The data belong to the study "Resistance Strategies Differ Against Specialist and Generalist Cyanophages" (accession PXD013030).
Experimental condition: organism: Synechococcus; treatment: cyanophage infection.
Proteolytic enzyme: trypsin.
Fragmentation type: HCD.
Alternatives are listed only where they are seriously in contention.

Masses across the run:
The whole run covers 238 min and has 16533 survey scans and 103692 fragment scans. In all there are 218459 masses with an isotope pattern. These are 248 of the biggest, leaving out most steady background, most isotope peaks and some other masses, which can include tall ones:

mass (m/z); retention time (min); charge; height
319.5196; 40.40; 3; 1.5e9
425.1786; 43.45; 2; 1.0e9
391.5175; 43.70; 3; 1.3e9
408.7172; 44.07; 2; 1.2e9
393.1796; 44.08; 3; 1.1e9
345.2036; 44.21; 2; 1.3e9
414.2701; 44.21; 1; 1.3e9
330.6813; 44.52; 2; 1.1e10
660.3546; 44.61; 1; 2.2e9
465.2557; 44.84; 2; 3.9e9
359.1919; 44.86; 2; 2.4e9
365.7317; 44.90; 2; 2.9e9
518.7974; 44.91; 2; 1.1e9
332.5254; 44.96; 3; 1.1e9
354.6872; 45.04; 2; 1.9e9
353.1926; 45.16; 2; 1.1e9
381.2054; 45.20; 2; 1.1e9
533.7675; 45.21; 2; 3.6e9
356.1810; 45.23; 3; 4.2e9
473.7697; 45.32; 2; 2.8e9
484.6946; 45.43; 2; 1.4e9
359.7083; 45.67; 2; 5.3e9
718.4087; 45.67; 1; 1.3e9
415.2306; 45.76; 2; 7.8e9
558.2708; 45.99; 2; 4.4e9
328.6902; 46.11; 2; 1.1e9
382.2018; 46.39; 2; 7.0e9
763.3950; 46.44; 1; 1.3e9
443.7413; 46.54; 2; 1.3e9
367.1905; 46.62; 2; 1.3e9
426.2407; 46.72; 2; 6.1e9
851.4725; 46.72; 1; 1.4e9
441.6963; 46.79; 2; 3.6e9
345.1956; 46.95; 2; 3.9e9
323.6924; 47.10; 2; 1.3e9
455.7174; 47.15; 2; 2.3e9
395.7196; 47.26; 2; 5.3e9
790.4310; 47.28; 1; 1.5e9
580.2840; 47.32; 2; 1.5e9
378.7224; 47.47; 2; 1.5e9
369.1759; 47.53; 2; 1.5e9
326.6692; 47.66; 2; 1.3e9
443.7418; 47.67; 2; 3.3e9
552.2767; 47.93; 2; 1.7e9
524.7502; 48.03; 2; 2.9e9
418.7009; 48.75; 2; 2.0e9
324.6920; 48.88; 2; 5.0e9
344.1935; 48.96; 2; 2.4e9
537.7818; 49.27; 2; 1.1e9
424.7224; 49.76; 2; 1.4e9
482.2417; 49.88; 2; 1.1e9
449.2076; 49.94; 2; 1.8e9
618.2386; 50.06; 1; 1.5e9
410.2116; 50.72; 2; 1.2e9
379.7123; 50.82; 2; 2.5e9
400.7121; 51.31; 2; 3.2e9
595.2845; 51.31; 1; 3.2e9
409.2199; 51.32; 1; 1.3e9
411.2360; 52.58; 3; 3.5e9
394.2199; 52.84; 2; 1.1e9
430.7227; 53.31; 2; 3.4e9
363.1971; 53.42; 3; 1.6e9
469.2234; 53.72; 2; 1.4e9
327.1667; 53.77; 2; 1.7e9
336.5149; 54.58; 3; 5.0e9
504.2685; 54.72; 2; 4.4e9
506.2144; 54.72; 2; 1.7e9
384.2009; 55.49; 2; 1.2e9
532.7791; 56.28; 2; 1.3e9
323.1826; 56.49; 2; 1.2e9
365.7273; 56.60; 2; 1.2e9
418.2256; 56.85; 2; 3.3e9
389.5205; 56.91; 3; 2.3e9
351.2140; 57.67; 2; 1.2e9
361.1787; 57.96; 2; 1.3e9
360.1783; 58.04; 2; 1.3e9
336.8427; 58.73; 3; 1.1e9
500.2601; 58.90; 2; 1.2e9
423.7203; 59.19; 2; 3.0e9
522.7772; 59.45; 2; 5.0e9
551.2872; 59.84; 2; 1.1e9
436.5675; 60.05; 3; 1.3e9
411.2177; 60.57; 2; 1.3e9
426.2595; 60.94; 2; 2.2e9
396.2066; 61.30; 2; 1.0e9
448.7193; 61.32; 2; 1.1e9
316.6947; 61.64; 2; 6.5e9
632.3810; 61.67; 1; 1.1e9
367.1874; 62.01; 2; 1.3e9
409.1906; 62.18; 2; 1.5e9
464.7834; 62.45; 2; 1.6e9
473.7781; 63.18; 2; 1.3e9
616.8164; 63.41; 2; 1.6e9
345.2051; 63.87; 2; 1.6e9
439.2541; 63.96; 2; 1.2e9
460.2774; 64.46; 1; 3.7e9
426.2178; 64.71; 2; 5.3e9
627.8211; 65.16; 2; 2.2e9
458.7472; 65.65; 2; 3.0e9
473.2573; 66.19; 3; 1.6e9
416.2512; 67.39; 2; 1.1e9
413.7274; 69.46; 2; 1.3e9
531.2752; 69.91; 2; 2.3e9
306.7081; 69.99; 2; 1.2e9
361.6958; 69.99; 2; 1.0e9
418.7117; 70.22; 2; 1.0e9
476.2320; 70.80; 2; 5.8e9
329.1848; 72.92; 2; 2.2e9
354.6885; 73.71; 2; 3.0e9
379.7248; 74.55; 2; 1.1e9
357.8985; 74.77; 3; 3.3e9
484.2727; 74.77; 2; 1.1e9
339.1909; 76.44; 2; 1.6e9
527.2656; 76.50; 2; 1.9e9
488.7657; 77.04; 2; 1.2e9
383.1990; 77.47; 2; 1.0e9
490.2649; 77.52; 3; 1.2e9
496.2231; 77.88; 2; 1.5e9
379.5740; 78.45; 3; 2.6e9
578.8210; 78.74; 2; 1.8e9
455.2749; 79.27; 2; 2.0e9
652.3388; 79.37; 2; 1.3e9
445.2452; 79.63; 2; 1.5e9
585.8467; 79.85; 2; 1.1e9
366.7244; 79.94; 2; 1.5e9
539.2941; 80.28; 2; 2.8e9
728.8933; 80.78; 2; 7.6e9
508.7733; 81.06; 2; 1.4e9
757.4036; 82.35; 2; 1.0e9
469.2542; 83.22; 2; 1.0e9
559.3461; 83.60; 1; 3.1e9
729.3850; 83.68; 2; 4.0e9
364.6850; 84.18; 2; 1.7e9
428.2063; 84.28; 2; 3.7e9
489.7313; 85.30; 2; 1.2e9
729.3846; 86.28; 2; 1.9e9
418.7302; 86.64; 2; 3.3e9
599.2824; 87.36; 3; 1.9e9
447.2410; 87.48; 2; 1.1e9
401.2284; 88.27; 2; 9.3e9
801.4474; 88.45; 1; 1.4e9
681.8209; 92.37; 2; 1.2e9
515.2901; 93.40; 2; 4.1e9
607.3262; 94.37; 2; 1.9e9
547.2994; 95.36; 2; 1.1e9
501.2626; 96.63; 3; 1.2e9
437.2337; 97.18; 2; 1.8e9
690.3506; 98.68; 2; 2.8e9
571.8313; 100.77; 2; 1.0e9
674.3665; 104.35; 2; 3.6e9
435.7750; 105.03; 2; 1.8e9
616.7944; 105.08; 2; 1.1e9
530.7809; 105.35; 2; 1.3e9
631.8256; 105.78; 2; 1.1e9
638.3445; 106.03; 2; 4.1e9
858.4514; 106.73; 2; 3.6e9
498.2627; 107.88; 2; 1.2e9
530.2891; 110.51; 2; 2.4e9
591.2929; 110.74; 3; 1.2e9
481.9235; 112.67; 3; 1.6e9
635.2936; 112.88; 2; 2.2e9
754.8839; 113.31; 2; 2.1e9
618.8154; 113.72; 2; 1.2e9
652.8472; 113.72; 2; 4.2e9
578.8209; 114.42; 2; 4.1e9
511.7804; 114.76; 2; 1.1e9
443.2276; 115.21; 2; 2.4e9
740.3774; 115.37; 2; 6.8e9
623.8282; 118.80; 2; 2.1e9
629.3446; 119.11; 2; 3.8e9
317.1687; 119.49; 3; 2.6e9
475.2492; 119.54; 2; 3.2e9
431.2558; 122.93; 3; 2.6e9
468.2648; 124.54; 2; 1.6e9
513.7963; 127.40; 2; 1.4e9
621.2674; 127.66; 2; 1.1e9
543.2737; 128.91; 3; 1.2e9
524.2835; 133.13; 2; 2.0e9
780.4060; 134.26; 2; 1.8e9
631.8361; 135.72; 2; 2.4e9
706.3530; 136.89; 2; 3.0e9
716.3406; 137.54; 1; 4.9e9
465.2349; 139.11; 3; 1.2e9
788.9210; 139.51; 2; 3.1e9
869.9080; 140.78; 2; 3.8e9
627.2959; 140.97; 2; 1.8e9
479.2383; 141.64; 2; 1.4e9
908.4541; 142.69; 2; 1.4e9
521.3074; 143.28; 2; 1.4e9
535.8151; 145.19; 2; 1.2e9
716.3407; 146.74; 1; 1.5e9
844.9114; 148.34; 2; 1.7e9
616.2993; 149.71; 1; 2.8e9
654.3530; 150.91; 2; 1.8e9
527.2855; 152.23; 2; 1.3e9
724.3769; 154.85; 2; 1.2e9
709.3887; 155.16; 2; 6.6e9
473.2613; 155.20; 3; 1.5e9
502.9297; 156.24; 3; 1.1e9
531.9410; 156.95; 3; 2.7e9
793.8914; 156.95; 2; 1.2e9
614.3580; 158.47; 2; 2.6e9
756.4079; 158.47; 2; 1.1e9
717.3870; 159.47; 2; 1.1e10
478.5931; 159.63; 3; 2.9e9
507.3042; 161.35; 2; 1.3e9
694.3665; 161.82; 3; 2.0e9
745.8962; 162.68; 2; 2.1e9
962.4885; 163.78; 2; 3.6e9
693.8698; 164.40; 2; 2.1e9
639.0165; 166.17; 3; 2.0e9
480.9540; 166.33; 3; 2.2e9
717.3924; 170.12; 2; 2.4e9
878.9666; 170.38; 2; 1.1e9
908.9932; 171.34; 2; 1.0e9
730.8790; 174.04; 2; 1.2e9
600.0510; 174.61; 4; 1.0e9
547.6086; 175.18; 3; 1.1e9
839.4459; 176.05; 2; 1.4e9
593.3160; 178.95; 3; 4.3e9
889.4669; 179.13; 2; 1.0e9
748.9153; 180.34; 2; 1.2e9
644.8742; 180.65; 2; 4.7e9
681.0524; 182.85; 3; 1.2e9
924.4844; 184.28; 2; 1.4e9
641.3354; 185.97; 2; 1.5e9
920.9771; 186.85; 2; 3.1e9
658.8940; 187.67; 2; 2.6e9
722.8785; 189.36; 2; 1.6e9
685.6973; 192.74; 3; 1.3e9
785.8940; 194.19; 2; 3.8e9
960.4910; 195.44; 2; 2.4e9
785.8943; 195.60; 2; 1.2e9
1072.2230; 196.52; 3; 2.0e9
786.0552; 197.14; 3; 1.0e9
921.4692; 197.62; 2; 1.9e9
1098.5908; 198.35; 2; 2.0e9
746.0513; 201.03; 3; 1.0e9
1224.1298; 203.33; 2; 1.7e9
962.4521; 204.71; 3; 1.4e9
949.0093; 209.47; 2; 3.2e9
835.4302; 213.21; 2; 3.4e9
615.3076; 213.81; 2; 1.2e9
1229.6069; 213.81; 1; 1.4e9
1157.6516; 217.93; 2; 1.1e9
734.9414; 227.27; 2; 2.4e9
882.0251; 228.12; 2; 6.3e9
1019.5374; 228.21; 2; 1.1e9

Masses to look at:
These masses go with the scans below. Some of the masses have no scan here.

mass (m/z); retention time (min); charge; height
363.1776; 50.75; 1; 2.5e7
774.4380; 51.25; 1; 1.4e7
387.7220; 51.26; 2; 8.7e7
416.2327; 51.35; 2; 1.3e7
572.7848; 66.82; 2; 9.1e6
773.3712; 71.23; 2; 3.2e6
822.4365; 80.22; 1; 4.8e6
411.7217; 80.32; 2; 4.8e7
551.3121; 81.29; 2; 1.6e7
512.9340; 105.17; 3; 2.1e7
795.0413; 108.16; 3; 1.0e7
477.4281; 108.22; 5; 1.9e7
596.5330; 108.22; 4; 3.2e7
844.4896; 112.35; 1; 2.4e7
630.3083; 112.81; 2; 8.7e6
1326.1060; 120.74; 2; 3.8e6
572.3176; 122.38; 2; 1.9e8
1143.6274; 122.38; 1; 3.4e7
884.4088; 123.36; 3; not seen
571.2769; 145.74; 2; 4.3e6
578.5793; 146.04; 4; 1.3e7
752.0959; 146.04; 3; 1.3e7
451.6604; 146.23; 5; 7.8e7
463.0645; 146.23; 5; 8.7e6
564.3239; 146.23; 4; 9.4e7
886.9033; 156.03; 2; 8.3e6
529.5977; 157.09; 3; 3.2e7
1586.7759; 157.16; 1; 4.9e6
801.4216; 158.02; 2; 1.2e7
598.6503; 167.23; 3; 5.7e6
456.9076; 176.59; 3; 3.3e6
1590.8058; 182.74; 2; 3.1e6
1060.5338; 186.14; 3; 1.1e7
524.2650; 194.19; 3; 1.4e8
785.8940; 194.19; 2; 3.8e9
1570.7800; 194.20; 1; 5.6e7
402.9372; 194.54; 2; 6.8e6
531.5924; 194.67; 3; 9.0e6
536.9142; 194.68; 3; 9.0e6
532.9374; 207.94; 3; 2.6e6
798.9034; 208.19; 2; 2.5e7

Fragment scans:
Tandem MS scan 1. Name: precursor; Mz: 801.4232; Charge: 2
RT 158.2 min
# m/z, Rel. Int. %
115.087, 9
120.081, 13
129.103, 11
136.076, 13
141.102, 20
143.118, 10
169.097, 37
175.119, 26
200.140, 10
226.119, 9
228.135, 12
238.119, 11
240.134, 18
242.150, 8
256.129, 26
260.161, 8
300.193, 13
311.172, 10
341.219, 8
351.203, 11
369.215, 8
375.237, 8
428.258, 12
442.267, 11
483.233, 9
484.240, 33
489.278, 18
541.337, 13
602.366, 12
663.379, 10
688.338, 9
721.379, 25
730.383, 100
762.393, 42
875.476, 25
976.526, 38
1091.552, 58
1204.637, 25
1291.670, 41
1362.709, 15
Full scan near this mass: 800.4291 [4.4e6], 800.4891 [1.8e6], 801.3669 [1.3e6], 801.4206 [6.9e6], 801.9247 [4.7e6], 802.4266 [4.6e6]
Rank 1: AAPASLDTLC[+57.0215]INSIR (confidence 0.99)
Explained peaks: {"a2+": 115.087, "internal-AP-CO": 141.102, "internal-AP": 169.097, "y1+": 175.119, "internal-IN-CO": 200.140, "internal-IN": 228.135, "internal-PAS-H2O": 238.119, "b3+": 240.134, "internal-PAS": 256.129, "b4+": 311.172, "internal-PASL": 369.215, "y3+": 375.237, "internal-PASLD": 484.240, "y4+": 489.278, "y5+": 602.366, "y13-H2O++": 721.379, "y13++": 730.383, "y6+": 762.393, "y7+": 875.476, "y8+": 976.526, "y9+": 1091.552, "y10+": 1204.637, "y11+": 1291.670, "y12+": 1362.709}

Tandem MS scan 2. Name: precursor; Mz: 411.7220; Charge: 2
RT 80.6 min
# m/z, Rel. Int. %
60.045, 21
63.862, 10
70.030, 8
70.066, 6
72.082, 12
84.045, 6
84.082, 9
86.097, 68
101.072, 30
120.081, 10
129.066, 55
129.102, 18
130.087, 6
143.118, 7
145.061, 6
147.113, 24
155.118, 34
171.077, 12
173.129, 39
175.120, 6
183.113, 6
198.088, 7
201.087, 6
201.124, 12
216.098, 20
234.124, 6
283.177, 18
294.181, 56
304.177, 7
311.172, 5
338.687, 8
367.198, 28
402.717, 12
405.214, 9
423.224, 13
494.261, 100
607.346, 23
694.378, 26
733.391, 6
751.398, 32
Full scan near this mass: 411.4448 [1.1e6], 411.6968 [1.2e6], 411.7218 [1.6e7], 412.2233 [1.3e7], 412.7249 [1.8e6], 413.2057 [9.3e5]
Rank 1: AGSIAEFK (confidence 0.99)
Explained peaks: {"immonium S": 60.045, "immonium E-H2O": 84.045, "immonium K-NH3": 84.082, "immonium L/I": 86.097, "a2+": 101.072, "immonium F": 120.081, "b2+": 129.066, "y1-H2O+": 129.102, "y1-NH3+": 130.087, "internal-GS": 145.061, "y1+": 147.113, "internal-SI-CO": 173.129, "internal-SI-H2O": 183.113, "b3-H2O+": 198.088, "internal-AE": 201.087, "internal-SI": 201.124, "b3+": 216.098, "y2+": 294.181, "y5++": 304.177, "b4-H2O+": 311.172, "y6-H2O++": 338.687, "y7-H2O++": 367.198, "precursor-H2O++": 402.717, "y3-H2O+": 405.214, "y3+": 423.224, "y4+": 494.261, "y5+": 607.346, "y6+": 694.378, "y7-H2O+": 733.391, "y7+": 751.398}

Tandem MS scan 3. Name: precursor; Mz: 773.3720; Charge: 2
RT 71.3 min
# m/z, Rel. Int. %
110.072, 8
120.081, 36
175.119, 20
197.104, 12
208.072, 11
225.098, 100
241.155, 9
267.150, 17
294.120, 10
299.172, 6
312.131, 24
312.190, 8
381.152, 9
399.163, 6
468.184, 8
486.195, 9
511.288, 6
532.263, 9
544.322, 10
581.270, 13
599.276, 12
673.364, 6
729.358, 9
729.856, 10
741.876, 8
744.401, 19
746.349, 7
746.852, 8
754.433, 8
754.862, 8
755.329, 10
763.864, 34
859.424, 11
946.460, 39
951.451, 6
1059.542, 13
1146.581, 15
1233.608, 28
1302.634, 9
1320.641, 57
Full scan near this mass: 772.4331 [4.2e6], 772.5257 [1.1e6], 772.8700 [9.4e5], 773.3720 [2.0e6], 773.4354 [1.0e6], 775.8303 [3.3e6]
Rank 1: none found
Several fragments fit a peptide of similar m/z: SHSSSISDAEAGQIR (2+, m/z 772.87): y1+ 175.119, b2+ 225.098, b3+ 312.131, b4+ 399.163, b5+ 486.195, y5+ 544.322, b6+ 599.276, y6+ 673.364, y7+ 744.401, y8+ 859.424, y9+ 946.460, y10+ 1059.542, y11+ 1146.581, y12+ 1233.608, y13+ 1320.641

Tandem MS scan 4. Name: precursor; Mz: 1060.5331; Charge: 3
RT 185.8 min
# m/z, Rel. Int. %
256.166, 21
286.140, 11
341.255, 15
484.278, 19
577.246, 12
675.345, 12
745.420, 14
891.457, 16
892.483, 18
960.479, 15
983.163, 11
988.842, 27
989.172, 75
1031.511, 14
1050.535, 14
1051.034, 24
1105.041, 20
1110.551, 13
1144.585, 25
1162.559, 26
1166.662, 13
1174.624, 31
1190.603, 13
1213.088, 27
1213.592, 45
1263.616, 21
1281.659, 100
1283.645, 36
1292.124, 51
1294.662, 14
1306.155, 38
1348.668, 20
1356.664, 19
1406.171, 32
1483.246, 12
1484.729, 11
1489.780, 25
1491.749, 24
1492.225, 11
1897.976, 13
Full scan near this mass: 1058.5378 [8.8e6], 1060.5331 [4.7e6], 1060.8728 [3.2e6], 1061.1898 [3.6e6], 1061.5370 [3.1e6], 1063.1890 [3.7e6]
Rank 1: VVGIDLGTTN[+0.9840]SC[+57.0215]VSVMEGGKPTVIANAEGFR (confidence 0.85)
Explained peaks: {"b3+": 256.166, "internal-GID": 286.140, "b5+": 484.278, "y21++": 1105.041, "y22++": 1162.559, "y11+": 1174.624, "y23++": 1213.088, "y23++ 13C": 1213.592, "y24++": 1263.616, "y25++": 1292.124, "y26++": 1348.668, "y27++": 1406.171}

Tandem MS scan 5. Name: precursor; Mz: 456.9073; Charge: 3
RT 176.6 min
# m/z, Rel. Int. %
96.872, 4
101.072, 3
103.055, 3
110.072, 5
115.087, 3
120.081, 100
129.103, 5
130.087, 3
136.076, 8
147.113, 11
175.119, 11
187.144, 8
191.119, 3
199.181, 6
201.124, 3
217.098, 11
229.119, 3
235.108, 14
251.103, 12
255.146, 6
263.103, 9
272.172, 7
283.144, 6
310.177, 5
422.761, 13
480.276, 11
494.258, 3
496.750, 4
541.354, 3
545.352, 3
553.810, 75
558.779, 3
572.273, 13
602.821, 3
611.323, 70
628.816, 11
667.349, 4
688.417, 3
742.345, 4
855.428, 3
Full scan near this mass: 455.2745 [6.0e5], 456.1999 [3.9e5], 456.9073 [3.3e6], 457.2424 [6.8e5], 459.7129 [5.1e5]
Rank 1: FDFDRFGLVPR (confidence 0.99)
Explained peaks: {"immonium F": 120.081, "y1+": 175.119, "a2+": 235.108, "y2-NH3+": 255.146, "b2+": 263.103, "y2+": 272.172, "y7++": 422.761, "y8++": 480.276, "y9++": 553.810, "y10++": 611.323, "y6+": 688.417}

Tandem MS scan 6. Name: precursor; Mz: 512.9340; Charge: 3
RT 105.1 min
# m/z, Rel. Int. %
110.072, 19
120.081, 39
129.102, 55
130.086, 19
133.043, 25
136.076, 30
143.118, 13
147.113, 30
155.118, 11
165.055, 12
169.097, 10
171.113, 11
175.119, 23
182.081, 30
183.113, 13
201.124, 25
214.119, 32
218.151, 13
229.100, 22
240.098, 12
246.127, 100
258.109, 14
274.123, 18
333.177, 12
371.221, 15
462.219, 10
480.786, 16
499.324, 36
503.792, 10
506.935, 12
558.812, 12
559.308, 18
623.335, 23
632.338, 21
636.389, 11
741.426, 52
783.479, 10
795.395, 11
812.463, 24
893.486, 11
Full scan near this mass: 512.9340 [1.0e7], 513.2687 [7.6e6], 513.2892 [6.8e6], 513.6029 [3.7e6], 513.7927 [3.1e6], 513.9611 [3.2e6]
Rank 1: C[+57.0215]LEQLEQHPLAAK (confidence 0.99)
Explained peaks: {"immonium H": 110.072, "y1-H2O+": 129.102, "y1-NH3+": 130.086, "a1+": 133.043, "y1+": 147.113, "y2-NH3+": 201.124, "y2+": 218.151, "internal-EQ-H2O": 240.098, "a2+": 246.127, "internal-EQ": 258.109, "b2+": 274.123, "y5+": 499.324, "y9++": 503.792, "precursor-H2O+++": 506.935, "y10-H2O++": 558.812, "y10-NH3++": 559.308, "y11-H2O++": 623.335, "y11++": 632.338, "y6+": 636.389, "y8+": 893.486}

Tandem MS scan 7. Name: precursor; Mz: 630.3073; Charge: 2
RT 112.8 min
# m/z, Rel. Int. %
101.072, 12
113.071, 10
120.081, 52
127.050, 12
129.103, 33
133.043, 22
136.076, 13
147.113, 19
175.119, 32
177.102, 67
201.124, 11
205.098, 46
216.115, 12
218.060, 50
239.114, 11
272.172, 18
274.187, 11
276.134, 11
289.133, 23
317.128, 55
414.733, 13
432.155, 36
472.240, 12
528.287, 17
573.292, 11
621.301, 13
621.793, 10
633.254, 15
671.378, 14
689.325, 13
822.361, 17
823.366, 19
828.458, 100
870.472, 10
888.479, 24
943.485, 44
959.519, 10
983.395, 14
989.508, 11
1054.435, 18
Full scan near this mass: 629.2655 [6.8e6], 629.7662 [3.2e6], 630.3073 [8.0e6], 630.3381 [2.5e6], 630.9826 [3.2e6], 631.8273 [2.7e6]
Rank 1: C[+57.0215]GVDPSQLEVR (confidence 0.99)
Explained peaks: {"immonium Q": 101.072, "a1+": 133.043, "y1+": 175.119, "b2+": 218.060, "y2+": 274.187, "a3+": 289.133, "b3+": 317.128, "y7++": 414.733, "b4+": 432.155, "precursor-H2O++": 621.301, "precursor-NH3++": 621.793, "y7+": 828.458, "y8+": 943.485}

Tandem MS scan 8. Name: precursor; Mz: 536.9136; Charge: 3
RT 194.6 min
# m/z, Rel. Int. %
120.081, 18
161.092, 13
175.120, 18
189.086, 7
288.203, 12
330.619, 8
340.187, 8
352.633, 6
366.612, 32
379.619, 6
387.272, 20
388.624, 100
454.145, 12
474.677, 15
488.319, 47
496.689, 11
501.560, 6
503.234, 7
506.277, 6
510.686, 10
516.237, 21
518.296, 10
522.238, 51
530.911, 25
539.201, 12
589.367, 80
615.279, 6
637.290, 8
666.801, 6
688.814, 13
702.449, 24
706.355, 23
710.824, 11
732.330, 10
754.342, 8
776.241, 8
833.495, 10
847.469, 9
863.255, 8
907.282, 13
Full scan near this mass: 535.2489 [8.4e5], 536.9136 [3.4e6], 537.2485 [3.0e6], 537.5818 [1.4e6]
Rank 1: TSFTGEDMLTTVLR + a calcium ion in place of two protons (+37.947 Da) (site open) (confidence 0.90)
Explained peaks: {"immonium F": 120.081, "a2+": 161.092, "y1+": 175.120, "b2+": 189.086, "y2+": 288.203, "y3+": 387.272, "y4+": 488.319, "y13+++": 503.234, "precursor-H2O+++": 530.911, "y5+": 589.367, "y11++": 637.290, "y6+": 702.449, "y12++": 710.824, "y13++": 754.342, "b7+": 776.241, "y7+": 833.495, "b8+": 907.282}

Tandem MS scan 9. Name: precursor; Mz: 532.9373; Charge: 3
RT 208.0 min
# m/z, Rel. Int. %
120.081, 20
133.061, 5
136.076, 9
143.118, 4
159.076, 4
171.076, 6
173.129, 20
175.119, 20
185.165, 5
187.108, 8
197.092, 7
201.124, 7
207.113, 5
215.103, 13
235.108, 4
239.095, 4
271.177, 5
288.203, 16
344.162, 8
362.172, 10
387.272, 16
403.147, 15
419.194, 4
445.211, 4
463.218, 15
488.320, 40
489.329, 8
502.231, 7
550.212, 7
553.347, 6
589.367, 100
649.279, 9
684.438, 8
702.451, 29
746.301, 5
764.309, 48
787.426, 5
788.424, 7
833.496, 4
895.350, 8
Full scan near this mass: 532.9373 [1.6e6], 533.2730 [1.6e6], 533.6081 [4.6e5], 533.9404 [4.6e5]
Relative to scan 8, the neutral mass is about 11.93 Da lighter. Shared peaks include that scan's y1+, y2+, y3+, y4+, y5+, y6+ and y7+. Moved by the same mass: scan 8's b7+ to 764.309, b8+ to 895.350.
Rank 1: [+26.0157]-TSFTGEDMLTTVLR (confidence 0.90)
Explained peaks: {"immonium F": 120.081, "internal-TG": 159.076, "internal-TV-CO": 173.129, "y1+": 175.119, "a2+": 187.108, "b2-H2O+": 197.092, "internal-TV": 201.124, "internal-SF-CO": 207.113, "b2+": 215.103, "internal-SF": 235.108, "y2-NH3+": 271.177, "y2+": 288.203, "b3-H2O+": 344.162, "b3+": 362.172, "y3+": 387.272, "internal-TGED": 403.147, "b4-H2O+": 445.211, "b4+": 463.218, "y4+": 488.320, "b5-H2O+": 502.231, "y5+": 589.367, "b6+": 649.279, "y6-H2O+": 684.438, "y6+": 702.451, "b7-H2O+": 746.301, "b7+": 764.309, "y7+": 833.496, "b8+": 895.350}

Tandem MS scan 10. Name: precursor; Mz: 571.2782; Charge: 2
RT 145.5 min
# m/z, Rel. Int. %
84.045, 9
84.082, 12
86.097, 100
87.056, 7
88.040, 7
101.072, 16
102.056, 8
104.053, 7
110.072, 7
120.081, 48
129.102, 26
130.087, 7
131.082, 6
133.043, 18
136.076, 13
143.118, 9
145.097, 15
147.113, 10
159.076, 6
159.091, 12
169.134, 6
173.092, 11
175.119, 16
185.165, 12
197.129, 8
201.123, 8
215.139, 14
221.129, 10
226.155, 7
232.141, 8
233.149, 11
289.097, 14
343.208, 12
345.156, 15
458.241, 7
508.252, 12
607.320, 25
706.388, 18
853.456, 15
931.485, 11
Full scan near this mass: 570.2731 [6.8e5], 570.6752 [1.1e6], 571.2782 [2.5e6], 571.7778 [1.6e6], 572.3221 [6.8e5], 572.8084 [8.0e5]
Rank 1: GAC[+57.0215]FVVFEGR (confidence 0.99)
Explained peaks: {"immonium E-H2O": 84.045, "a2+": 101.072, "immonium E": 102.056, "immonium F": 120.081, "immonium C(cam)": 133.043, "y1+": 175.119, "y2+": 232.141, "b3+": 289.097, "y4+": 508.252, "y5+": 607.320, "y6+": 706.388, "y7+": 853.456}

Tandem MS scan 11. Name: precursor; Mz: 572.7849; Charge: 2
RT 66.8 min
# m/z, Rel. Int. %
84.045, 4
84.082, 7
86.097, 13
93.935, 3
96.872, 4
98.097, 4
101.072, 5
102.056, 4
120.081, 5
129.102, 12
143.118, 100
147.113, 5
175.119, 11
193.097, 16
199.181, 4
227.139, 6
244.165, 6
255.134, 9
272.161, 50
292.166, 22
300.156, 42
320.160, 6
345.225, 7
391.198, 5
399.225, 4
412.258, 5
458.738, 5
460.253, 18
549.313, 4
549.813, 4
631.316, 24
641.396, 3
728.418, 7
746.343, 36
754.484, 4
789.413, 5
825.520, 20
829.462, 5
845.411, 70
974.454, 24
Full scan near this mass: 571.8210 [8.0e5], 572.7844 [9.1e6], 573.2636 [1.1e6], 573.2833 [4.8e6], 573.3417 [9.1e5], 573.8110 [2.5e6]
Rank 1: [+57.0215]-LEVDGNPSTR (confidence 0.85)
Explained peaks: {"immonium E-H2O": 84.045, "immonium L/I": 86.097, "immonium E": 102.056, "a1+": 143.118, "y1+": 175.119, "a2+": 272.161, "b2+": 300.156, "b3+": 399.225, "y4+": 460.253, "y6+": 631.316, "y7+": 746.343, "y8+": 845.411, "y9+": 974.454}

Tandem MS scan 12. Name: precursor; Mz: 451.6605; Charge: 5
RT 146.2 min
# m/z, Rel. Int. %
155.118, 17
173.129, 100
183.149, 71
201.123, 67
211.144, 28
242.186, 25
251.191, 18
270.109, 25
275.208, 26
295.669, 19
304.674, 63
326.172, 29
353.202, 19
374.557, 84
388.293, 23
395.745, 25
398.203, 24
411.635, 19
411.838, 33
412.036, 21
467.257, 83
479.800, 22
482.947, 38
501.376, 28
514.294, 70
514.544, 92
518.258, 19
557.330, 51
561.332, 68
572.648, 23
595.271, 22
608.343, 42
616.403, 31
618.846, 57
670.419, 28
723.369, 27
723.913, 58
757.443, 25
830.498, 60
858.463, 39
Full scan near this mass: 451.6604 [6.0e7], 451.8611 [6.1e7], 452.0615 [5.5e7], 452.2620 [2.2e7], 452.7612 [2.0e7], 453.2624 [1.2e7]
Rank 1: LSPIKPGDPIDYKDVDLLKK (confidence 0.99)
Explained peaks: {"a2+": 173.129, "internal-PI-CO": 183.149, "b2+": 201.123, "internal-PI": 211.144, "internal-IK": 242.186, "y4++": 251.191, "internal-PGD": 270.109, "y2+": 275.208, "internal-DPI": 326.172, "y9+++": 374.557, "y3+": 388.293, "internal-KPGD": 398.203, "y18^5": 411.635, "y18^5 13C": 411.838, "y18^5 13C2": 412.036, "y8++": 479.800, "y12+++": 482.947, "y4+": 501.376, "y9++": 561.332, "y15+++": 572.648, "internal-PGDPID": 595.271, "internal-PIKPGD": 608.343, "y5+": 616.403, "y10++": 618.846, "y12++": 723.913, "y7+": 830.498, "y15++": 858.463}

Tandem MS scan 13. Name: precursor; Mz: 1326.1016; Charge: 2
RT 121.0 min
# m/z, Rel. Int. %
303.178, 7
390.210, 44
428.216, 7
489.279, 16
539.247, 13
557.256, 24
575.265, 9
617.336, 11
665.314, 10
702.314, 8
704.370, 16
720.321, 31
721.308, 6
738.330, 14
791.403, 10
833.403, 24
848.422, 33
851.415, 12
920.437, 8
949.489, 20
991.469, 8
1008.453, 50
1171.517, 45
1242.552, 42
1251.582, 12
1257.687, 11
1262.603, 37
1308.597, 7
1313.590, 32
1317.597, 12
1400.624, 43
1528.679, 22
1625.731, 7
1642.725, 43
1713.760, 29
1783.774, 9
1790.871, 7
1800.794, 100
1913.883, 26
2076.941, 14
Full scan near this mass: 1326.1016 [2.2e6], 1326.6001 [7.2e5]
Rank 1: SVTGTEYISANQSAAYC[+57.0215]GSSQVSQR (confidence 0.99)
Explained peaks: {"y2+": 303.178, "y3+": 390.210, "b5-H2O+": 428.216, "y4+": 489.279, "b6-H2O+": 557.256, "b6+": 575.265, "y5+": 617.336, "y6+": 704.370, "b7-H2O+": 720.321, "b7+": 738.330, "y7+": 791.403, "b8-H2O+": 833.403, "y8+": 848.422, "b8+": 851.415, "b9-H2O+": 920.437, "b10-H2O+": 991.469, "y9+": 1008.453, "y10+": 1171.517, "y11+": 1242.552, "b12+": 1251.582, "y12+": 1313.590, "precursor-NH3++": 1317.597, "y13+": 1400.624, "y14+": 1528.679, "b16-H2O+": 1625.731, "y15+": 1642.725, "y16+": 1713.760, "y17-NH3+": 1783.774, "y17+": 1800.794, "y18+": 1913.883, "y19+": 2076.941}

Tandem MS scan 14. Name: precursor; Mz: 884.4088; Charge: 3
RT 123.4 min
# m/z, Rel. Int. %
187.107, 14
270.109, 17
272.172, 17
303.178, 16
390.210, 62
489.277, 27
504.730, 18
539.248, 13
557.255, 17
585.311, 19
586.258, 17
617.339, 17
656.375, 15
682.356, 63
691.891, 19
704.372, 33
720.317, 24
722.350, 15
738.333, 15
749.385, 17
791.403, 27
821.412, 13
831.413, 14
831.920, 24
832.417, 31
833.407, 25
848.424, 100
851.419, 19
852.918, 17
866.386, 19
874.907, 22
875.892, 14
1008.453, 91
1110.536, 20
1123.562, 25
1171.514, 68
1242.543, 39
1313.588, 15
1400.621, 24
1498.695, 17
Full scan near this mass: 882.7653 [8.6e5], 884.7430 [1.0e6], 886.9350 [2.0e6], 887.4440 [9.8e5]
Same neutral mass as scan 13, at another charge, but 2 min later. The peaks in common include that scan's y6+, y7+, y8+, y9+, y10+, y11+, y12+ and y13+.
Rank 1: SVTGTEYISANQSAAYC[+57.0215]GSSQVSQR (confidence 0.99)
Explained peaks: {"b2+": 187.107, "y2+": 303.178, "y3+": 390.210, "y4+": 489.277, "y9++": 504.730, "b6-H2O+": 557.255, "y10++": 586.258, "y5+": 617.339, "y6+": 704.372, "b7-H2O+": 720.317, "b7+": 738.333, "y7+": 791.403, "b8-H2O+": 833.407, "y8+": 848.424, "b8+": 851.419, "y9+": 1008.453, "y10+": 1171.514, "y11+": 1242.543, "y12+": 1313.588, "y13+": 1400.621}

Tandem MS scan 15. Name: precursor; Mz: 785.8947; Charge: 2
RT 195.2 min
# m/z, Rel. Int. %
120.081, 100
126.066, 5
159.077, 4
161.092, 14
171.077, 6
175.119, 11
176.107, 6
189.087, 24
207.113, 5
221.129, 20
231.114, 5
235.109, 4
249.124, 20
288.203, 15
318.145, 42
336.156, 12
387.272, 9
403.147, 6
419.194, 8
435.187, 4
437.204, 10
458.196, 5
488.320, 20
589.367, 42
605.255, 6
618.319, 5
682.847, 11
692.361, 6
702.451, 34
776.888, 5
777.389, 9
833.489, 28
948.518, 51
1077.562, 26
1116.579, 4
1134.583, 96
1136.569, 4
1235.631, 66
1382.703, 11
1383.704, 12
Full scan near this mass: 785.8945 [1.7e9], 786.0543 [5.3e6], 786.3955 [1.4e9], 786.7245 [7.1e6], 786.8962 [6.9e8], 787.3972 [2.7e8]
Compared with scan 9, this peptide measures about 26.02 Da lighter. The peaks in common include scan 9's y1+, y2+, y3+, y4+, y5+, y6+ and y7+. Moved by the same mass: scan 9's b2+ to 189.087, b3+ to 336.156, b4+ to 437.204.
Rank 1: TSFTGEDMLTTVLR (confidence 0.99)
Explained peaks: {"immonium F": 120.081, "internal-TG": 159.077, "a2+": 161.092, "b2-H2O+": 171.077, "y1+": 175.119, "b2+": 189.087, "internal-SF-CO": 207.113, "internal-FT-CO": 221.129, "internal-FT-H2O": 231.114, "internal-SF": 235.109, "internal-FT": 249.124, "y2+": 288.203, "b3-H2O+": 318.145, "b3+": 336.156, "y3+": 387.272, "internal-TGED": 403.147, "b4-H2O+": 419.194, "internal-FTGE": 435.187, "b4+": 437.204, "y4+": 488.320, "y5+": 589.367, "b6-H2O+": 605.255, "y11++": 618.319, "y12-H2O++": 682.847, "y6+": 702.451, "precursor-H2O++": 776.888, "precursor-H2O++ 13C": 777.389, "y7+": 833.489, "y8+": 948.518, "y9+": 1077.562, "y10-H2O+": 1116.579, "y10+": 1134.583, "y11+": 1235.631, "y12+": 1382.703, "y12+ 13C": 1383.704}

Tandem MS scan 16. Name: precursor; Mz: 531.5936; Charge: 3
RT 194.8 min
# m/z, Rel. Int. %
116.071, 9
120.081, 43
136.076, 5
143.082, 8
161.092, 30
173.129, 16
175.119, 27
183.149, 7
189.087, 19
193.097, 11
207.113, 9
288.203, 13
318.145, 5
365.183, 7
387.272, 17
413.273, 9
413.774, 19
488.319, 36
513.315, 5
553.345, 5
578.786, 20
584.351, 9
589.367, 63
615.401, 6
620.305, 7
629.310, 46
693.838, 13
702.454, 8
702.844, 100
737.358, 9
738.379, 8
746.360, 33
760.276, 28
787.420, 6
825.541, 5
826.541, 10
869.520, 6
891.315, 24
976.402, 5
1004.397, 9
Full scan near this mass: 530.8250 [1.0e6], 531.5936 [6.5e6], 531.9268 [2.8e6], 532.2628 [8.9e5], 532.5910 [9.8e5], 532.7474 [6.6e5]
Compared with scan 15, this peptide measures about 21.98 Da heavier. Recurring here: that scan's b2+, y1+, y2+, y3+, y4+, y5+ and y6+. Moved by the same mass, divided by the ion's charge: scan 15's y11++ to 629.310.
Rank 1: TSFTGEDMLTTVLR plus a sodium ion in place of a proton (+21.982 Da), site not determined (confidence 0.90)
Explained peaks: {"immonium F": 120.081, "a2+": 161.092, "y1+": 175.119, "b2+": 189.087, "y2+": 288.203, "b3-H2O+": 318.145, "y3+": 387.272, "y4+": 488.319, "y10++": 578.786, "y5+": 589.367, "y11-H2O++": 620.305, "y11++": 629.310, "y12-H2O++": 693.838, "y6+": 702.454, "y12++": 702.844, "y13-H2O++": 737.358, "y13++": 746.360, "b7+": 760.276, "b8+": 891.315, "a9+": 976.402, "b9+": 1004.397}

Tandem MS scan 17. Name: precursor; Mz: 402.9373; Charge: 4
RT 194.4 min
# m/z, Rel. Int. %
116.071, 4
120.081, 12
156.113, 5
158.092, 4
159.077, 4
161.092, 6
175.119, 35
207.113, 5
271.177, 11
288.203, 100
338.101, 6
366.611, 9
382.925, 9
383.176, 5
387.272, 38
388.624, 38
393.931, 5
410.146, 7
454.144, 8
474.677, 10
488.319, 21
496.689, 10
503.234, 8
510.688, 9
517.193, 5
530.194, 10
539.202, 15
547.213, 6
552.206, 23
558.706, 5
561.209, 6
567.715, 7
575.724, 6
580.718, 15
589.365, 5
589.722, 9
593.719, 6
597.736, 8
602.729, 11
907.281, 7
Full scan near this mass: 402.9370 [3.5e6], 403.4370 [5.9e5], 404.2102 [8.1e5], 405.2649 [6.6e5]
Rank 1: TSFTGEDMLTTVLR with a calcium ion in place of two protons (+37.947 Da); the site is not settled (confidence 0.40)
Explained peaks: {"immonium F": 120.081, "y1-NH3+": 158.092, "internal-TG": 159.077, "a2+": 161.092, "y1+": 175.119, "y2-NH3+": 271.177, "y2+": 288.203, "y3+": 387.272, "y4+": 488.319, "y5+": 589.365, "b8+": 907.281}

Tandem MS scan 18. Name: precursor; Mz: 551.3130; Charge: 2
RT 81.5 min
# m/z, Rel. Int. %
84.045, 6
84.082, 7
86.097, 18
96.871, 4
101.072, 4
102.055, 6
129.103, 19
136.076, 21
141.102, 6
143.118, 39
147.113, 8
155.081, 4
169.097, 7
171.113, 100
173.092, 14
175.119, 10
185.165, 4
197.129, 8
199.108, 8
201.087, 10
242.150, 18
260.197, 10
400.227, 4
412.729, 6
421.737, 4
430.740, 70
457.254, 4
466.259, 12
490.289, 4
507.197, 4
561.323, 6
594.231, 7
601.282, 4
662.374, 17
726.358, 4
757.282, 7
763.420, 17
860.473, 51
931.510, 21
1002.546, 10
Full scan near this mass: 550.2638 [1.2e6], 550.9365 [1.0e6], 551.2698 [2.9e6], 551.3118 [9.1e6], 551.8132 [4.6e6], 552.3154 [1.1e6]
Rank 1: VAAPTTATELK (confidence 0.99)
Explained peaks: {"immonium E-H2O": 84.045, "immonium K-NH3": 84.082, "immonium L/I": 86.097, "immonium E": 102.055, "y1-H2O+": 129.103, "internal-AP-CO": 141.102, "a2+": 143.118, "y1+": 147.113, "internal-TA-H2O": 155.081, "internal-AP": 169.097, "b2+": 171.113, "internal-TA": 173.092, "internal-PT": 199.108, "b3+": 242.150, "y2+": 260.197, "y8-H2O++": 421.737, "y8++": 430.740, "y9-H2O++": 457.254, "y9++": 466.259, "y4+": 490.289, "y5+": 561.323, "internal-PTTATE": 601.282, "y6+": 662.374, "y7+": 763.420, "y8+": 860.473, "y9+": 931.510, "y10+": 1002.546}

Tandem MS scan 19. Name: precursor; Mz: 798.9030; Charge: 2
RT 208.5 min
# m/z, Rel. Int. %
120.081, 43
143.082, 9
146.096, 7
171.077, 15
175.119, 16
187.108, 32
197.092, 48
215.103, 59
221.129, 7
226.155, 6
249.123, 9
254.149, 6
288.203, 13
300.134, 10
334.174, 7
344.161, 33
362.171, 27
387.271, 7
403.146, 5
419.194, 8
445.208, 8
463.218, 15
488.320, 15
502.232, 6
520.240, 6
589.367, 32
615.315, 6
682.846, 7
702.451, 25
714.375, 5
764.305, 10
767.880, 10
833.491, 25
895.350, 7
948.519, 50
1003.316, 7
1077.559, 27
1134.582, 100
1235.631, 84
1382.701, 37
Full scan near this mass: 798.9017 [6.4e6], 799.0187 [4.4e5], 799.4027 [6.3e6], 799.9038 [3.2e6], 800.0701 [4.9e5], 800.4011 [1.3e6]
Same neutral mass as scan 9, at another charge. Shared peaks include scan 9's b8+, y1+, y2+, y3+, y4+, y5+, y6+ and y7+.
Rank 1: [+26.0157]-TSFTGEDMLTTVLR (confidence 0.85)
Explained peaks: {"immonium F": 120.081, "y1+": 175.119, "a2+": 187.108, "b2-H2O+": 197.092, "b2+": 215.103, "internal-FT-CO": 221.129, "internal-FT": 249.123, "y2+": 288.203, "a3+": 334.174, "b3-H2O+": 344.161, "b3+": 362.171, "y3+": 387.271, "internal-TGED": 403.146, "b4-H2O+": 445.208, "b4+": 463.218, "y4+": 488.320, "b5-H2O+": 502.232, "b5+": 520.240, "y5+": 589.367, "y12-H2O++": 682.846, "y6+": 702.451, "b7+": 764.305, "y7+": 833.491, "b8+": 895.350, "y8+": 948.519, "y9+": 1077.559, "y10+": 1134.582, "y11+": 1235.631, "y12+": 1382.701}

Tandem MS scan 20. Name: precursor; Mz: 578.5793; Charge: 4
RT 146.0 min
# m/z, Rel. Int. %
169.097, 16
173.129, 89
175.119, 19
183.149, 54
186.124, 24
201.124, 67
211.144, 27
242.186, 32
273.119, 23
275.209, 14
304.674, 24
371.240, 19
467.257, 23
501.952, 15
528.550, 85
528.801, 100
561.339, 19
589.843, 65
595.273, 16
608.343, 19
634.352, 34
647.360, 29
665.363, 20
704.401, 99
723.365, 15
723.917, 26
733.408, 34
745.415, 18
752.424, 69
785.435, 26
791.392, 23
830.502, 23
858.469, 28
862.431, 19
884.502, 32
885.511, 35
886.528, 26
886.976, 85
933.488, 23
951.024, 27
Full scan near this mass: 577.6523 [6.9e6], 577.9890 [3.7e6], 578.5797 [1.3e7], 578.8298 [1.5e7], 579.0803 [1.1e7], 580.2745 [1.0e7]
Rank 1: LSPIKPGDPIDYK[+57.0215]DVDLLKK (confidence 0.35)
Explained peaks: {"a2+": 173.129, "internal-PI-CO": 183.149, "b2+": 201.124, "internal-PI": 211.144, "internal-IK": 242.186, "y2+": 275.209, "y12+++": 501.952, "y18++++": 528.550, "y18++++ 13C": 528.801, "y9++": 589.843, "internal-PGDPID": 595.273, "internal-PIKPGD": 608.343, "y16+++": 634.352, "y10++": 647.360, "y18+++": 704.401, "y19+++": 733.408, "y12++": 752.424, "y7+": 830.502, "y15++": 886.976, "y16++": 951.024}

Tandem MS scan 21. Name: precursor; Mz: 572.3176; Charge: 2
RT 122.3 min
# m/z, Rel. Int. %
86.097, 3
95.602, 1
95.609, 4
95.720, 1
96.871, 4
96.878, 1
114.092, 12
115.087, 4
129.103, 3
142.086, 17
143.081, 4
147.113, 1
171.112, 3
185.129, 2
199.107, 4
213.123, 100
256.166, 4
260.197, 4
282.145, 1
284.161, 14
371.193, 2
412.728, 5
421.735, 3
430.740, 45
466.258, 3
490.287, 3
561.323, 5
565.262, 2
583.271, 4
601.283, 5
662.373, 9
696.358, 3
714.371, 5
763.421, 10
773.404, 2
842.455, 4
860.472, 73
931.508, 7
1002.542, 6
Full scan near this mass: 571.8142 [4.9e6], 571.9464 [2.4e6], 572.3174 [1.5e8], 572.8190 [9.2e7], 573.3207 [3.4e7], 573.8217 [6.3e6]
Against scan 18, this peptide measures about 42.01 Da heavier. Shared peaks include scan 18's y5+, y6+, y7+, y8+, y8++, y9+, y9++ and y10+. Moved by the same mass: that scan's b2+ to 213.123, b3+ to 284.161.
Rank 1: [+42.0106]-VAAPTTATELK (confidence 0.99)
Explained peaks: {"immonium L/I": 86.097, "a1+": 114.092, "internal-AA-CO": 115.087, "y1-H2O+": 129.103, "b1+": 142.086, "internal-AA": 143.081, "y1+": 147.113, "internal-PT-CO": 171.112, "a2+": 185.129, "internal-PT": 199.107, "b2+": 213.123, "a3+": 256.166, "y2+": 260.197, "b3+": 284.161, "internal-APTT": 371.193, "y8-H2O++": 421.735, "y8++": 430.740, "y9++": 466.258, "y4+": 490.287, "y5+": 561.323, "internal-PTTATE": 601.283, "y6+": 662.373, "y7+": 763.421, "y8-H2O+": 842.455, "y8+": 860.472, "y9+": 931.508, "y10+": 1002.542}

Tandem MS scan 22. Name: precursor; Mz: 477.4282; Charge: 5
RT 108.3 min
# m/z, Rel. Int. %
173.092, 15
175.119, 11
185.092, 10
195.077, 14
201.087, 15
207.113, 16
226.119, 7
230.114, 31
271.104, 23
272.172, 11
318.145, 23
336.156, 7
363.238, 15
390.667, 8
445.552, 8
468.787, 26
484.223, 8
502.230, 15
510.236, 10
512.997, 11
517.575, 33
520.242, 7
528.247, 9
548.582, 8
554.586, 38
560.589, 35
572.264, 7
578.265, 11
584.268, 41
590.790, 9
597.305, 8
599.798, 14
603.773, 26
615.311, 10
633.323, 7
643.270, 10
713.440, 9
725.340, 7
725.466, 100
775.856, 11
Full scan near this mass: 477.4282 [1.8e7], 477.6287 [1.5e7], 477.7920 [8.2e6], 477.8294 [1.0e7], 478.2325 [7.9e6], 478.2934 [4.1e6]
Rank 1: STFPSLAETDKPELSHDEKHD (confidence 0.99)
Explained peaks: {"internal-AE-CO": 173.092, "internal-PS": 185.092, "internal-AE": 201.087, "y2+": 271.104, "b3-H2O+": 318.145, "b3+": 336.156, "y6++": 390.667, "y11+++": 445.552, "b5-H2O+": 502.230, "y4-H2O+": 510.236, "y13+++": 517.575, "b5+": 520.242, "y4+": 528.247, "y14+++": 560.589, "y15+++": 584.268, "y10++": 603.773, "b6-H2O+": 615.311, "b6+": 633.323, "y5+": 643.270, "y12++": 725.340, "y13++": 775.856}

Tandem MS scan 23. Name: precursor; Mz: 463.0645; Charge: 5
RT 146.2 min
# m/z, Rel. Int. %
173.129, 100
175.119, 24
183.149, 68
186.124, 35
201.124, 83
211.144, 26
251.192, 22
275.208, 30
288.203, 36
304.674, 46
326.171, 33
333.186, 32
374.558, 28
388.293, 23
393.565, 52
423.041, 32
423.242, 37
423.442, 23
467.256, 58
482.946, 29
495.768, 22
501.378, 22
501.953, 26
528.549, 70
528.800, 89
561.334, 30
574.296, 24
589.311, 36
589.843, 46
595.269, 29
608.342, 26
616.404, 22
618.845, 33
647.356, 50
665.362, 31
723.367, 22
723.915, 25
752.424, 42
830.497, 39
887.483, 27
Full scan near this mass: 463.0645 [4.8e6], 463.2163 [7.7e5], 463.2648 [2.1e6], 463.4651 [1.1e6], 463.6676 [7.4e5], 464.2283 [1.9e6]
Rank 1: LSPIKPGDPIDYK[+57.0215]DVDLLKK (confidence 0.20); or LSPIK[+57.0215]PGDPIDYKDVDLLKK (confidence 0.05)
Same sequence; the site is what is uncertain.
Explained peaks, assuming the first: {"a2+": 173.129, "b2+": 201.124, "y4++": 251.192, "y2+": 275.208, "internal-DPI": 326.171, "y3+": 388.293, "y9+++": 393.565, "y18^5": 423.041, "y18^5 13C": 423.242, "y18^5 13C2": 423.442, "y4+": 501.378, "y12+++": 501.953, "y9++": 589.843, "internal-PGDPID": 595.269, "internal-PIKPGD": 608.342, "y5+": 616.404, "y10++": 647.356, "y12++": 752.424, "y7+": 830.497}

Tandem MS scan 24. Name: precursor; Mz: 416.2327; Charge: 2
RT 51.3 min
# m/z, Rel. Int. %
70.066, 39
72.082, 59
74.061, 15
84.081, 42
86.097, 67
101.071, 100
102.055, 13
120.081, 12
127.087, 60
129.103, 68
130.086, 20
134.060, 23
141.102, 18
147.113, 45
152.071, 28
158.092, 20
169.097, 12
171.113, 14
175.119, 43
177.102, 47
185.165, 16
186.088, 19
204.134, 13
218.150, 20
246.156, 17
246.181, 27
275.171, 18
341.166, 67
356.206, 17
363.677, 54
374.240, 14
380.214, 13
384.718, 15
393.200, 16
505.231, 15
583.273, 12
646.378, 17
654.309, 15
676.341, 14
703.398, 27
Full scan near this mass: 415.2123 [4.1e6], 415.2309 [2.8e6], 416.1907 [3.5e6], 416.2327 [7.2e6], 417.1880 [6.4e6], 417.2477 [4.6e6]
Rank 1: [+57.0215]-AGSELVAK (confidence 0.80)
Explained peaks: {"immonium V": 72.082, "immonium K-NH3": 84.081, "immonium L/I": 86.097, "a1+": 101.071, "immonium E": 102.055, "y1-H2O+": 129.103, "y1-NH3+": 130.086, "y1+": 147.113, "a2+": 158.092, "b2+": 186.088, "y2+": 218.150, "y6+": 646.378, "y7+": 703.398}

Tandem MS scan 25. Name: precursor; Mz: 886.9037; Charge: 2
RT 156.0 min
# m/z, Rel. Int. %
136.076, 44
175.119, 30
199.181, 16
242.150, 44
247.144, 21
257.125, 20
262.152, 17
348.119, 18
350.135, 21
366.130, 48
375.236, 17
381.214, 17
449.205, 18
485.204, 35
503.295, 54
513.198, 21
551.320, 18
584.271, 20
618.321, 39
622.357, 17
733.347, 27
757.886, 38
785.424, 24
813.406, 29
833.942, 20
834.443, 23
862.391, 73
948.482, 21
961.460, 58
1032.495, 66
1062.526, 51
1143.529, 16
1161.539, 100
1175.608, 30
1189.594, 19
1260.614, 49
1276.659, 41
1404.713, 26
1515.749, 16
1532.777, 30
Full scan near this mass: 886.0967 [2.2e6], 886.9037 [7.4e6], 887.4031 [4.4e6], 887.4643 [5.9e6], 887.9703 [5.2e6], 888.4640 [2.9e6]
Rank 1: YSDFVEAVEDN[+0.9840]QISR (confidence 0.98)
Explained peaks: {"immonium Y": 136.076, "y1+": 175.119, "internal-QI": 242.150, "internal-FV": 247.144, "y2+": 262.152, "b3-H2O+": 348.119, "internal-SDF": 350.135, "b3+": 366.130, "y3+": 375.236, "internal-SDFV": 449.205, "a4+": 485.204, "y4+": 503.295, "b4+": 513.198, "y5+": 618.321, "y6+": 733.347, "y7+": 862.391, "y8+": 961.460, "y9+": 1032.495, "y10-H2O+": 1143.529, "y10+": 1161.539, "y11+": 1260.614}

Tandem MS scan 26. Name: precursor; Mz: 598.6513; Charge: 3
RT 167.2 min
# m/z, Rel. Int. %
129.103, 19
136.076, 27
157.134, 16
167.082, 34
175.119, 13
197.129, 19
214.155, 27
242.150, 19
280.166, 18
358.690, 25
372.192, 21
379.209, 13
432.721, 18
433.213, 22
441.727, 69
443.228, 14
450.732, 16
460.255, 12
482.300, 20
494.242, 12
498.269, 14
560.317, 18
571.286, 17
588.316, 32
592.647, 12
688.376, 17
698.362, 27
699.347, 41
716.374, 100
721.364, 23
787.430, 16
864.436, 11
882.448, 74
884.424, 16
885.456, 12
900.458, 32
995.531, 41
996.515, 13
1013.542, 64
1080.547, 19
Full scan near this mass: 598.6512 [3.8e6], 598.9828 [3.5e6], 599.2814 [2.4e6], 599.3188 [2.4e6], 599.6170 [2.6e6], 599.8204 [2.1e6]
Rank 1: QLTGWKPVYGGLDGFR (confidence 0.90)
Explained peaks: {"immonium Y": 136.076, "y1+": 175.119, "a2+": 214.155, "b2+": 242.150, "y3+": 379.209, "precursor-H2O+++": 592.647, "y7+": 721.364, "y8+": 884.424, "y10+": 1080.547}

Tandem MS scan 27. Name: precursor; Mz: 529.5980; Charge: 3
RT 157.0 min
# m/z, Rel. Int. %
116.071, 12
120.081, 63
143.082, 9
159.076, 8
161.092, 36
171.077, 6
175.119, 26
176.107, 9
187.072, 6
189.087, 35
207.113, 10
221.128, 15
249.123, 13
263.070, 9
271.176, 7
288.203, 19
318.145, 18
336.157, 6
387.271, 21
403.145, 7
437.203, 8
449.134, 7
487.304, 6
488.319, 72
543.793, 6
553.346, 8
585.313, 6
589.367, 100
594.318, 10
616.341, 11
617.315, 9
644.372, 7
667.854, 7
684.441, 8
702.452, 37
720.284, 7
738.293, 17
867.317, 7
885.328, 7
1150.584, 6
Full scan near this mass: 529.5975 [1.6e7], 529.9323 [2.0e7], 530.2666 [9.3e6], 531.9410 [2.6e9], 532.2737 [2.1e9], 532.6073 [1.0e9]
Relative to scan 15, the neutral mass is about 16.00 Da heavier. The peaks in common include scan 15's b3+, b4+, y1+, y2+, y3+, y4+, y5+ and y6+. Shifted by that mass: that scan's y10+ to 1150.584.
Rank 1: TSFTGEDM[+15.9949]LTTVLR (confidence 0.99)
Explained peaks: {"immonium F": 120.081, "internal-TG": 159.076, "a2+": 161.092, "b2-H2O+": 171.077, "y1+": 175.119, "internal-GE": 187.072, "b2+": 189.087, "internal-FT-CO": 221.128, "internal-FT": 249.123, "internal-DM[+15.9949]": 263.070, "y2-NH3+": 271.176, "y2+": 288.203, "b3-H2O+": 318.145, "b3+": 336.157, "y3+": 387.271, "internal-TGED": 403.145, "b4+": 437.203, "internal-GEDM[+15.9949]": 449.134, "y4+": 488.319, "y5+": 589.367, "y11-H2O++": 617.315, "y6-H2O+": 684.441, "y6+": 702.452, "b7-H2O+": 720.284, "b7+": 738.293, "b8-H2O+": 867.317, "b8+": 885.328, "y10+": 1150.584}

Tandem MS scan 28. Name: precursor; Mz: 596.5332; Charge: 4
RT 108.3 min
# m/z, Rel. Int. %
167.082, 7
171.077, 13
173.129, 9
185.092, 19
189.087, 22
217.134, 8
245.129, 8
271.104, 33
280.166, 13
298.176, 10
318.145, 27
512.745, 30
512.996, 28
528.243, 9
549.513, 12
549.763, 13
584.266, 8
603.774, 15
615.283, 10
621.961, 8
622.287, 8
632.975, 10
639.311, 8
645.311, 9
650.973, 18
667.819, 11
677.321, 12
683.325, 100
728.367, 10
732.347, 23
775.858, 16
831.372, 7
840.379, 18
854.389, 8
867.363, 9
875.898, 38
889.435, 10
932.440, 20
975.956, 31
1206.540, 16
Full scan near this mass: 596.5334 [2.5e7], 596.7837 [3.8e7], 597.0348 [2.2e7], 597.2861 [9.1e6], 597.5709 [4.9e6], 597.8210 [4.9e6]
Same neutral mass as scan 22, at another charge and at about the same time. Recurring here: that scan's y2+, y4+, y10++, y13++ and y15+++.
Rank 1: STFPSLAETDKPELSHDEKHD (confidence 0.99)
Explained peaks: {"internal-PS-H2O": 167.082, "b2-H2O+": 171.077, "internal-PS": 185.092, "b2+": 189.087, "internal-FP-CO": 217.134, "internal-FP": 245.129, "y2+": 271.104, "internal-PSL-H2O": 280.166, "internal-PSL": 298.176, "b3-H2O+": 318.145, "y18++++": 512.745, "y18++++ 13C": 512.996, "y4+": 528.243, "y19++++": 549.513, "y19++++ 13C": 549.763, "y15+++": 584.266, "y10++": 603.774, "y16+++": 621.961, "y17+++": 650.973, "y11++": 667.819, "y18+++": 683.325, "y19+++": 732.347, "y13++": 775.858, "y14-H2O++": 831.372, "y14++": 840.379, "y7+": 867.363, "y15++": 875.898, "y16++": 932.440, "y17++": 975.956, "y10+": 1206.540}

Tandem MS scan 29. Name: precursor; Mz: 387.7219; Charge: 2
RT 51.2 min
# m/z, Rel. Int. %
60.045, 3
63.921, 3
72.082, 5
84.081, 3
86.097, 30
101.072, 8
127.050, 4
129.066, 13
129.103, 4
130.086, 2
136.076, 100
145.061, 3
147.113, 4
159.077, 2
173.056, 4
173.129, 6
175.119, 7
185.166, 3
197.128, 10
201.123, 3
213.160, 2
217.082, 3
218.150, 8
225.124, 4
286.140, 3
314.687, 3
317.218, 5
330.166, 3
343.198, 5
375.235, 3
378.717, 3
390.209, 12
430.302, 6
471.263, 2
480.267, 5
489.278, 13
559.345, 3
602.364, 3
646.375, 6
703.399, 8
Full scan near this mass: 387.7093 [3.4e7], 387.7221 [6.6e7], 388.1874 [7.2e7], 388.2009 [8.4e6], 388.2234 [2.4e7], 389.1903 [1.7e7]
Rank 1: AGSELVAK (confidence 0.99)
Explained peaks: {"immonium S": 60.045, "immonium V": 72.082, "immonium K-NH3": 84.081, "immonium L/I": 86.097, "a2+": 101.072, "b2+": 129.066, "y1-H2O+": 129.103, "y1-NH3+": 130.086, "y1+": 147.113, "y2-NH3+": 201.123, "y2+": 218.150, "y6-H2O++": 314.687, "y3+": 317.218, "internal-SEL": 330.166, "y7-H2O++": 343.198, "precursor-H2O++": 378.717, "y4+": 430.302, "y5+": 559.345, "y6+": 646.375, "y7+": 703.399}
Likely interfering peptide: GDIVTNR (2+, m/z 387.71): b2+ 173.056, y1+ 175.119, b3+ 286.140, y3+ 390.209, y4+ 489.278, y5+ 602.364

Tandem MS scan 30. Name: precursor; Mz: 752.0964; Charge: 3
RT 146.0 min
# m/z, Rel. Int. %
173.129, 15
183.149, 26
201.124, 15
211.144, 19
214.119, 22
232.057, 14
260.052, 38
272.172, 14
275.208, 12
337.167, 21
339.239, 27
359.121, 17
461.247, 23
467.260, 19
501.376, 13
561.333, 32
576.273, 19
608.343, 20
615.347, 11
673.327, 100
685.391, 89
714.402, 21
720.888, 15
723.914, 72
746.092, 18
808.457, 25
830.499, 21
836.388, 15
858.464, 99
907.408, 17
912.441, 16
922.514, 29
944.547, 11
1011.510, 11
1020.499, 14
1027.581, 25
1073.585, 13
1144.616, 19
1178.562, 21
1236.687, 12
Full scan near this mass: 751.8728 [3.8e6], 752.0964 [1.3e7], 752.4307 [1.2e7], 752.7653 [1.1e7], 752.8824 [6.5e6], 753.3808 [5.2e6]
Same neutral mass as scan 12, at another charge and at about the same time. Recurring here: scan 12's b2+, y2+, y4+, y7+, y9++, y12++ and y15++.
Rank 1: LSPIKPGDPIDYKDVDLLKK (confidence 0.90)
Explained peaks: {"a2+": 173.129, "b2+": 201.124, "y2+": 275.208, "internal-PIK": 339.239, "y4+": 501.376, "y9++": 561.333, "internal-PIKPGD": 608.343, "y18+++": 685.391, "y19+++": 714.402, "y12++": 723.914, "precursor-H2O+++": 746.092, "b8+": 808.457, "y7+": 830.499, "y15++": 858.464, "y16++": 922.514, "y18++": 1027.581, "y10+": 1236.687}

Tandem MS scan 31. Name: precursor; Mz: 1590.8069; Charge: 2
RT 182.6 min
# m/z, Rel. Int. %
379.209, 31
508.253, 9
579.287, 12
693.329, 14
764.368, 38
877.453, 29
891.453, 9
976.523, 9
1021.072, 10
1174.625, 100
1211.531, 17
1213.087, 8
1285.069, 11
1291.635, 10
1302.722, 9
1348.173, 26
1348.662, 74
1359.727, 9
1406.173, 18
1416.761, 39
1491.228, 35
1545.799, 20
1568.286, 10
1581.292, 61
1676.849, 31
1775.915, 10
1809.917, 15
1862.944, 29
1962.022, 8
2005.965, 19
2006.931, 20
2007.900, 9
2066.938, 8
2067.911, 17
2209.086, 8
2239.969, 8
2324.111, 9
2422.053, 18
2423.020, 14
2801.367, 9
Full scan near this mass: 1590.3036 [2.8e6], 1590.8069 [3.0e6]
Rank 1: VVGIDLGTTN[+0.9840]SC[+57.0215]VSVMEGGKPTVIANAEGFR selected as M+1 (confidence 0.90)
Explained peaks: {"y3+": 379.209, "y4+": 508.253, "y5+": 579.287, "y6+": 693.329, "y7+": 764.368, "y8+": 877.453, "y9+": 976.523, "y11+": 1174.625, "y23++": 1213.087, "y12+": 1302.722, "y26++": 1348.662, "y13+": 1359.727, "y27++": 1406.173, "y14+": 1416.761, "y29++": 1491.228, "y15+": 1545.799, "precursor-H2O++": 1581.292, "y16+": 1676.849, "y17+": 1775.915, "y18+": 1862.944, "y19+": 1962.022, "b20+": 2005.965, "y21+": 2209.086, "y22+": 2324.111, "b28+": 2801.367}

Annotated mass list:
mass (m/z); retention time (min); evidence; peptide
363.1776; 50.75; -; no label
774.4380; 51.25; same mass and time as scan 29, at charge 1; AGSELVAK
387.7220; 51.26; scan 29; AGSELVAK
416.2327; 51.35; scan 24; [+57.0215]-AGSELVAK (uncertain)
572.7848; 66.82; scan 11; [+57.0215]-LEVDGNPSTR
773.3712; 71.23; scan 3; no label
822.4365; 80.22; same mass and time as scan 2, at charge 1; AGSIAEFK
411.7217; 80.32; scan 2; AGSIAEFK
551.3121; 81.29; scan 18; VAAPTTATELK
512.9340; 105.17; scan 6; C[+57.0215]LEQLEQHPLAAK
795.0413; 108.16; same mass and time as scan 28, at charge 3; STFPSLAETDKPELSHDEKHD
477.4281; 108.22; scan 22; STFPSLAETDKPELSHDEKHD
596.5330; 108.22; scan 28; STFPSLAETDKPELSHDEKHD
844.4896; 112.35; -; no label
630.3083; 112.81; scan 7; C[+57.0215]GVDPSQLEVR
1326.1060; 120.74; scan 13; SVTGTEYISANQSAAYC[+57.0215]GSSQVSQR
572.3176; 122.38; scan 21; [+42.0106]-VAAPTTATELK
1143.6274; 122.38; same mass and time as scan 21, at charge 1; [+42.0106]-VAAPTTATELK
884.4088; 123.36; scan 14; SVTGTEYISANQSAAYC[+57.0215]GSSQVSQR
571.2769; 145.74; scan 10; GAC[+57.0215]FVVFEGR
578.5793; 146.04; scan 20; LSPIKPGDPIDYK[+57.0215]DVDLLKK (only a guess)
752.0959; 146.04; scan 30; LSPIKPGDPIDYKDVDLLKK
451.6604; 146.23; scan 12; LSPIKPGDPIDYKDVDLLKK
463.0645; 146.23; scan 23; LSPIKPGDPIDYK[+57.0215]DVDLLKK (only a guess)
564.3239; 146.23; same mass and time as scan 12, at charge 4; LSPIKPGDPIDYKDVDLLKK
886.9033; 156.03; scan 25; YSDFVEAVEDN[+0.9840]QISR
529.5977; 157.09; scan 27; TSFTGEDM[+15.9949]LTTVLR
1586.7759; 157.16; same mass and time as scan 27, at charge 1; TSFTGEDM[+15.9949]LTTVLR
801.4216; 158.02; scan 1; AAPASLDTLC[+57.0215]INSIR
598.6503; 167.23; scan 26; QLTGWKPVYGGLDGFR
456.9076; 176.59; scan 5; FDFDRFGLVPR
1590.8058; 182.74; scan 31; VVGIDLGTTN[+0.9840]SC[+57.0215]VSVMEGGKPTVIANAEGFR selected as M+1
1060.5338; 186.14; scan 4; VVGIDLGTTN[+0.9840]SC[+57.0215]VSVMEGGKPTVIANAEGFR
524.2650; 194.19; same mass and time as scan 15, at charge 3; TSFTGEDMLTTVLR
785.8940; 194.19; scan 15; TSFTGEDMLTTVLR
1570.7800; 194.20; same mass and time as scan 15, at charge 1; TSFTGEDMLTTVLR
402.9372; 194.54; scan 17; TSFTGEDMLTTVLR with a calcium ion in place of two protons (+37.947 Da); the site is not settled (only a guess)
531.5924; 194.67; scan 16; TSFTGEDMLTTVLR and a sodium ion in place of a proton (+21.982 Da), position not fixed by the fragments
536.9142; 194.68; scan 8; TSFTGEDMLTTVLR + a calcium ion in place of two protons (+37.947 Da) (site open)
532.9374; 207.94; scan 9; [+26.0157]-TSFTGEDMLTTVLR
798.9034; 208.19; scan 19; [+26.0157]-TSFTGEDMLTTVLR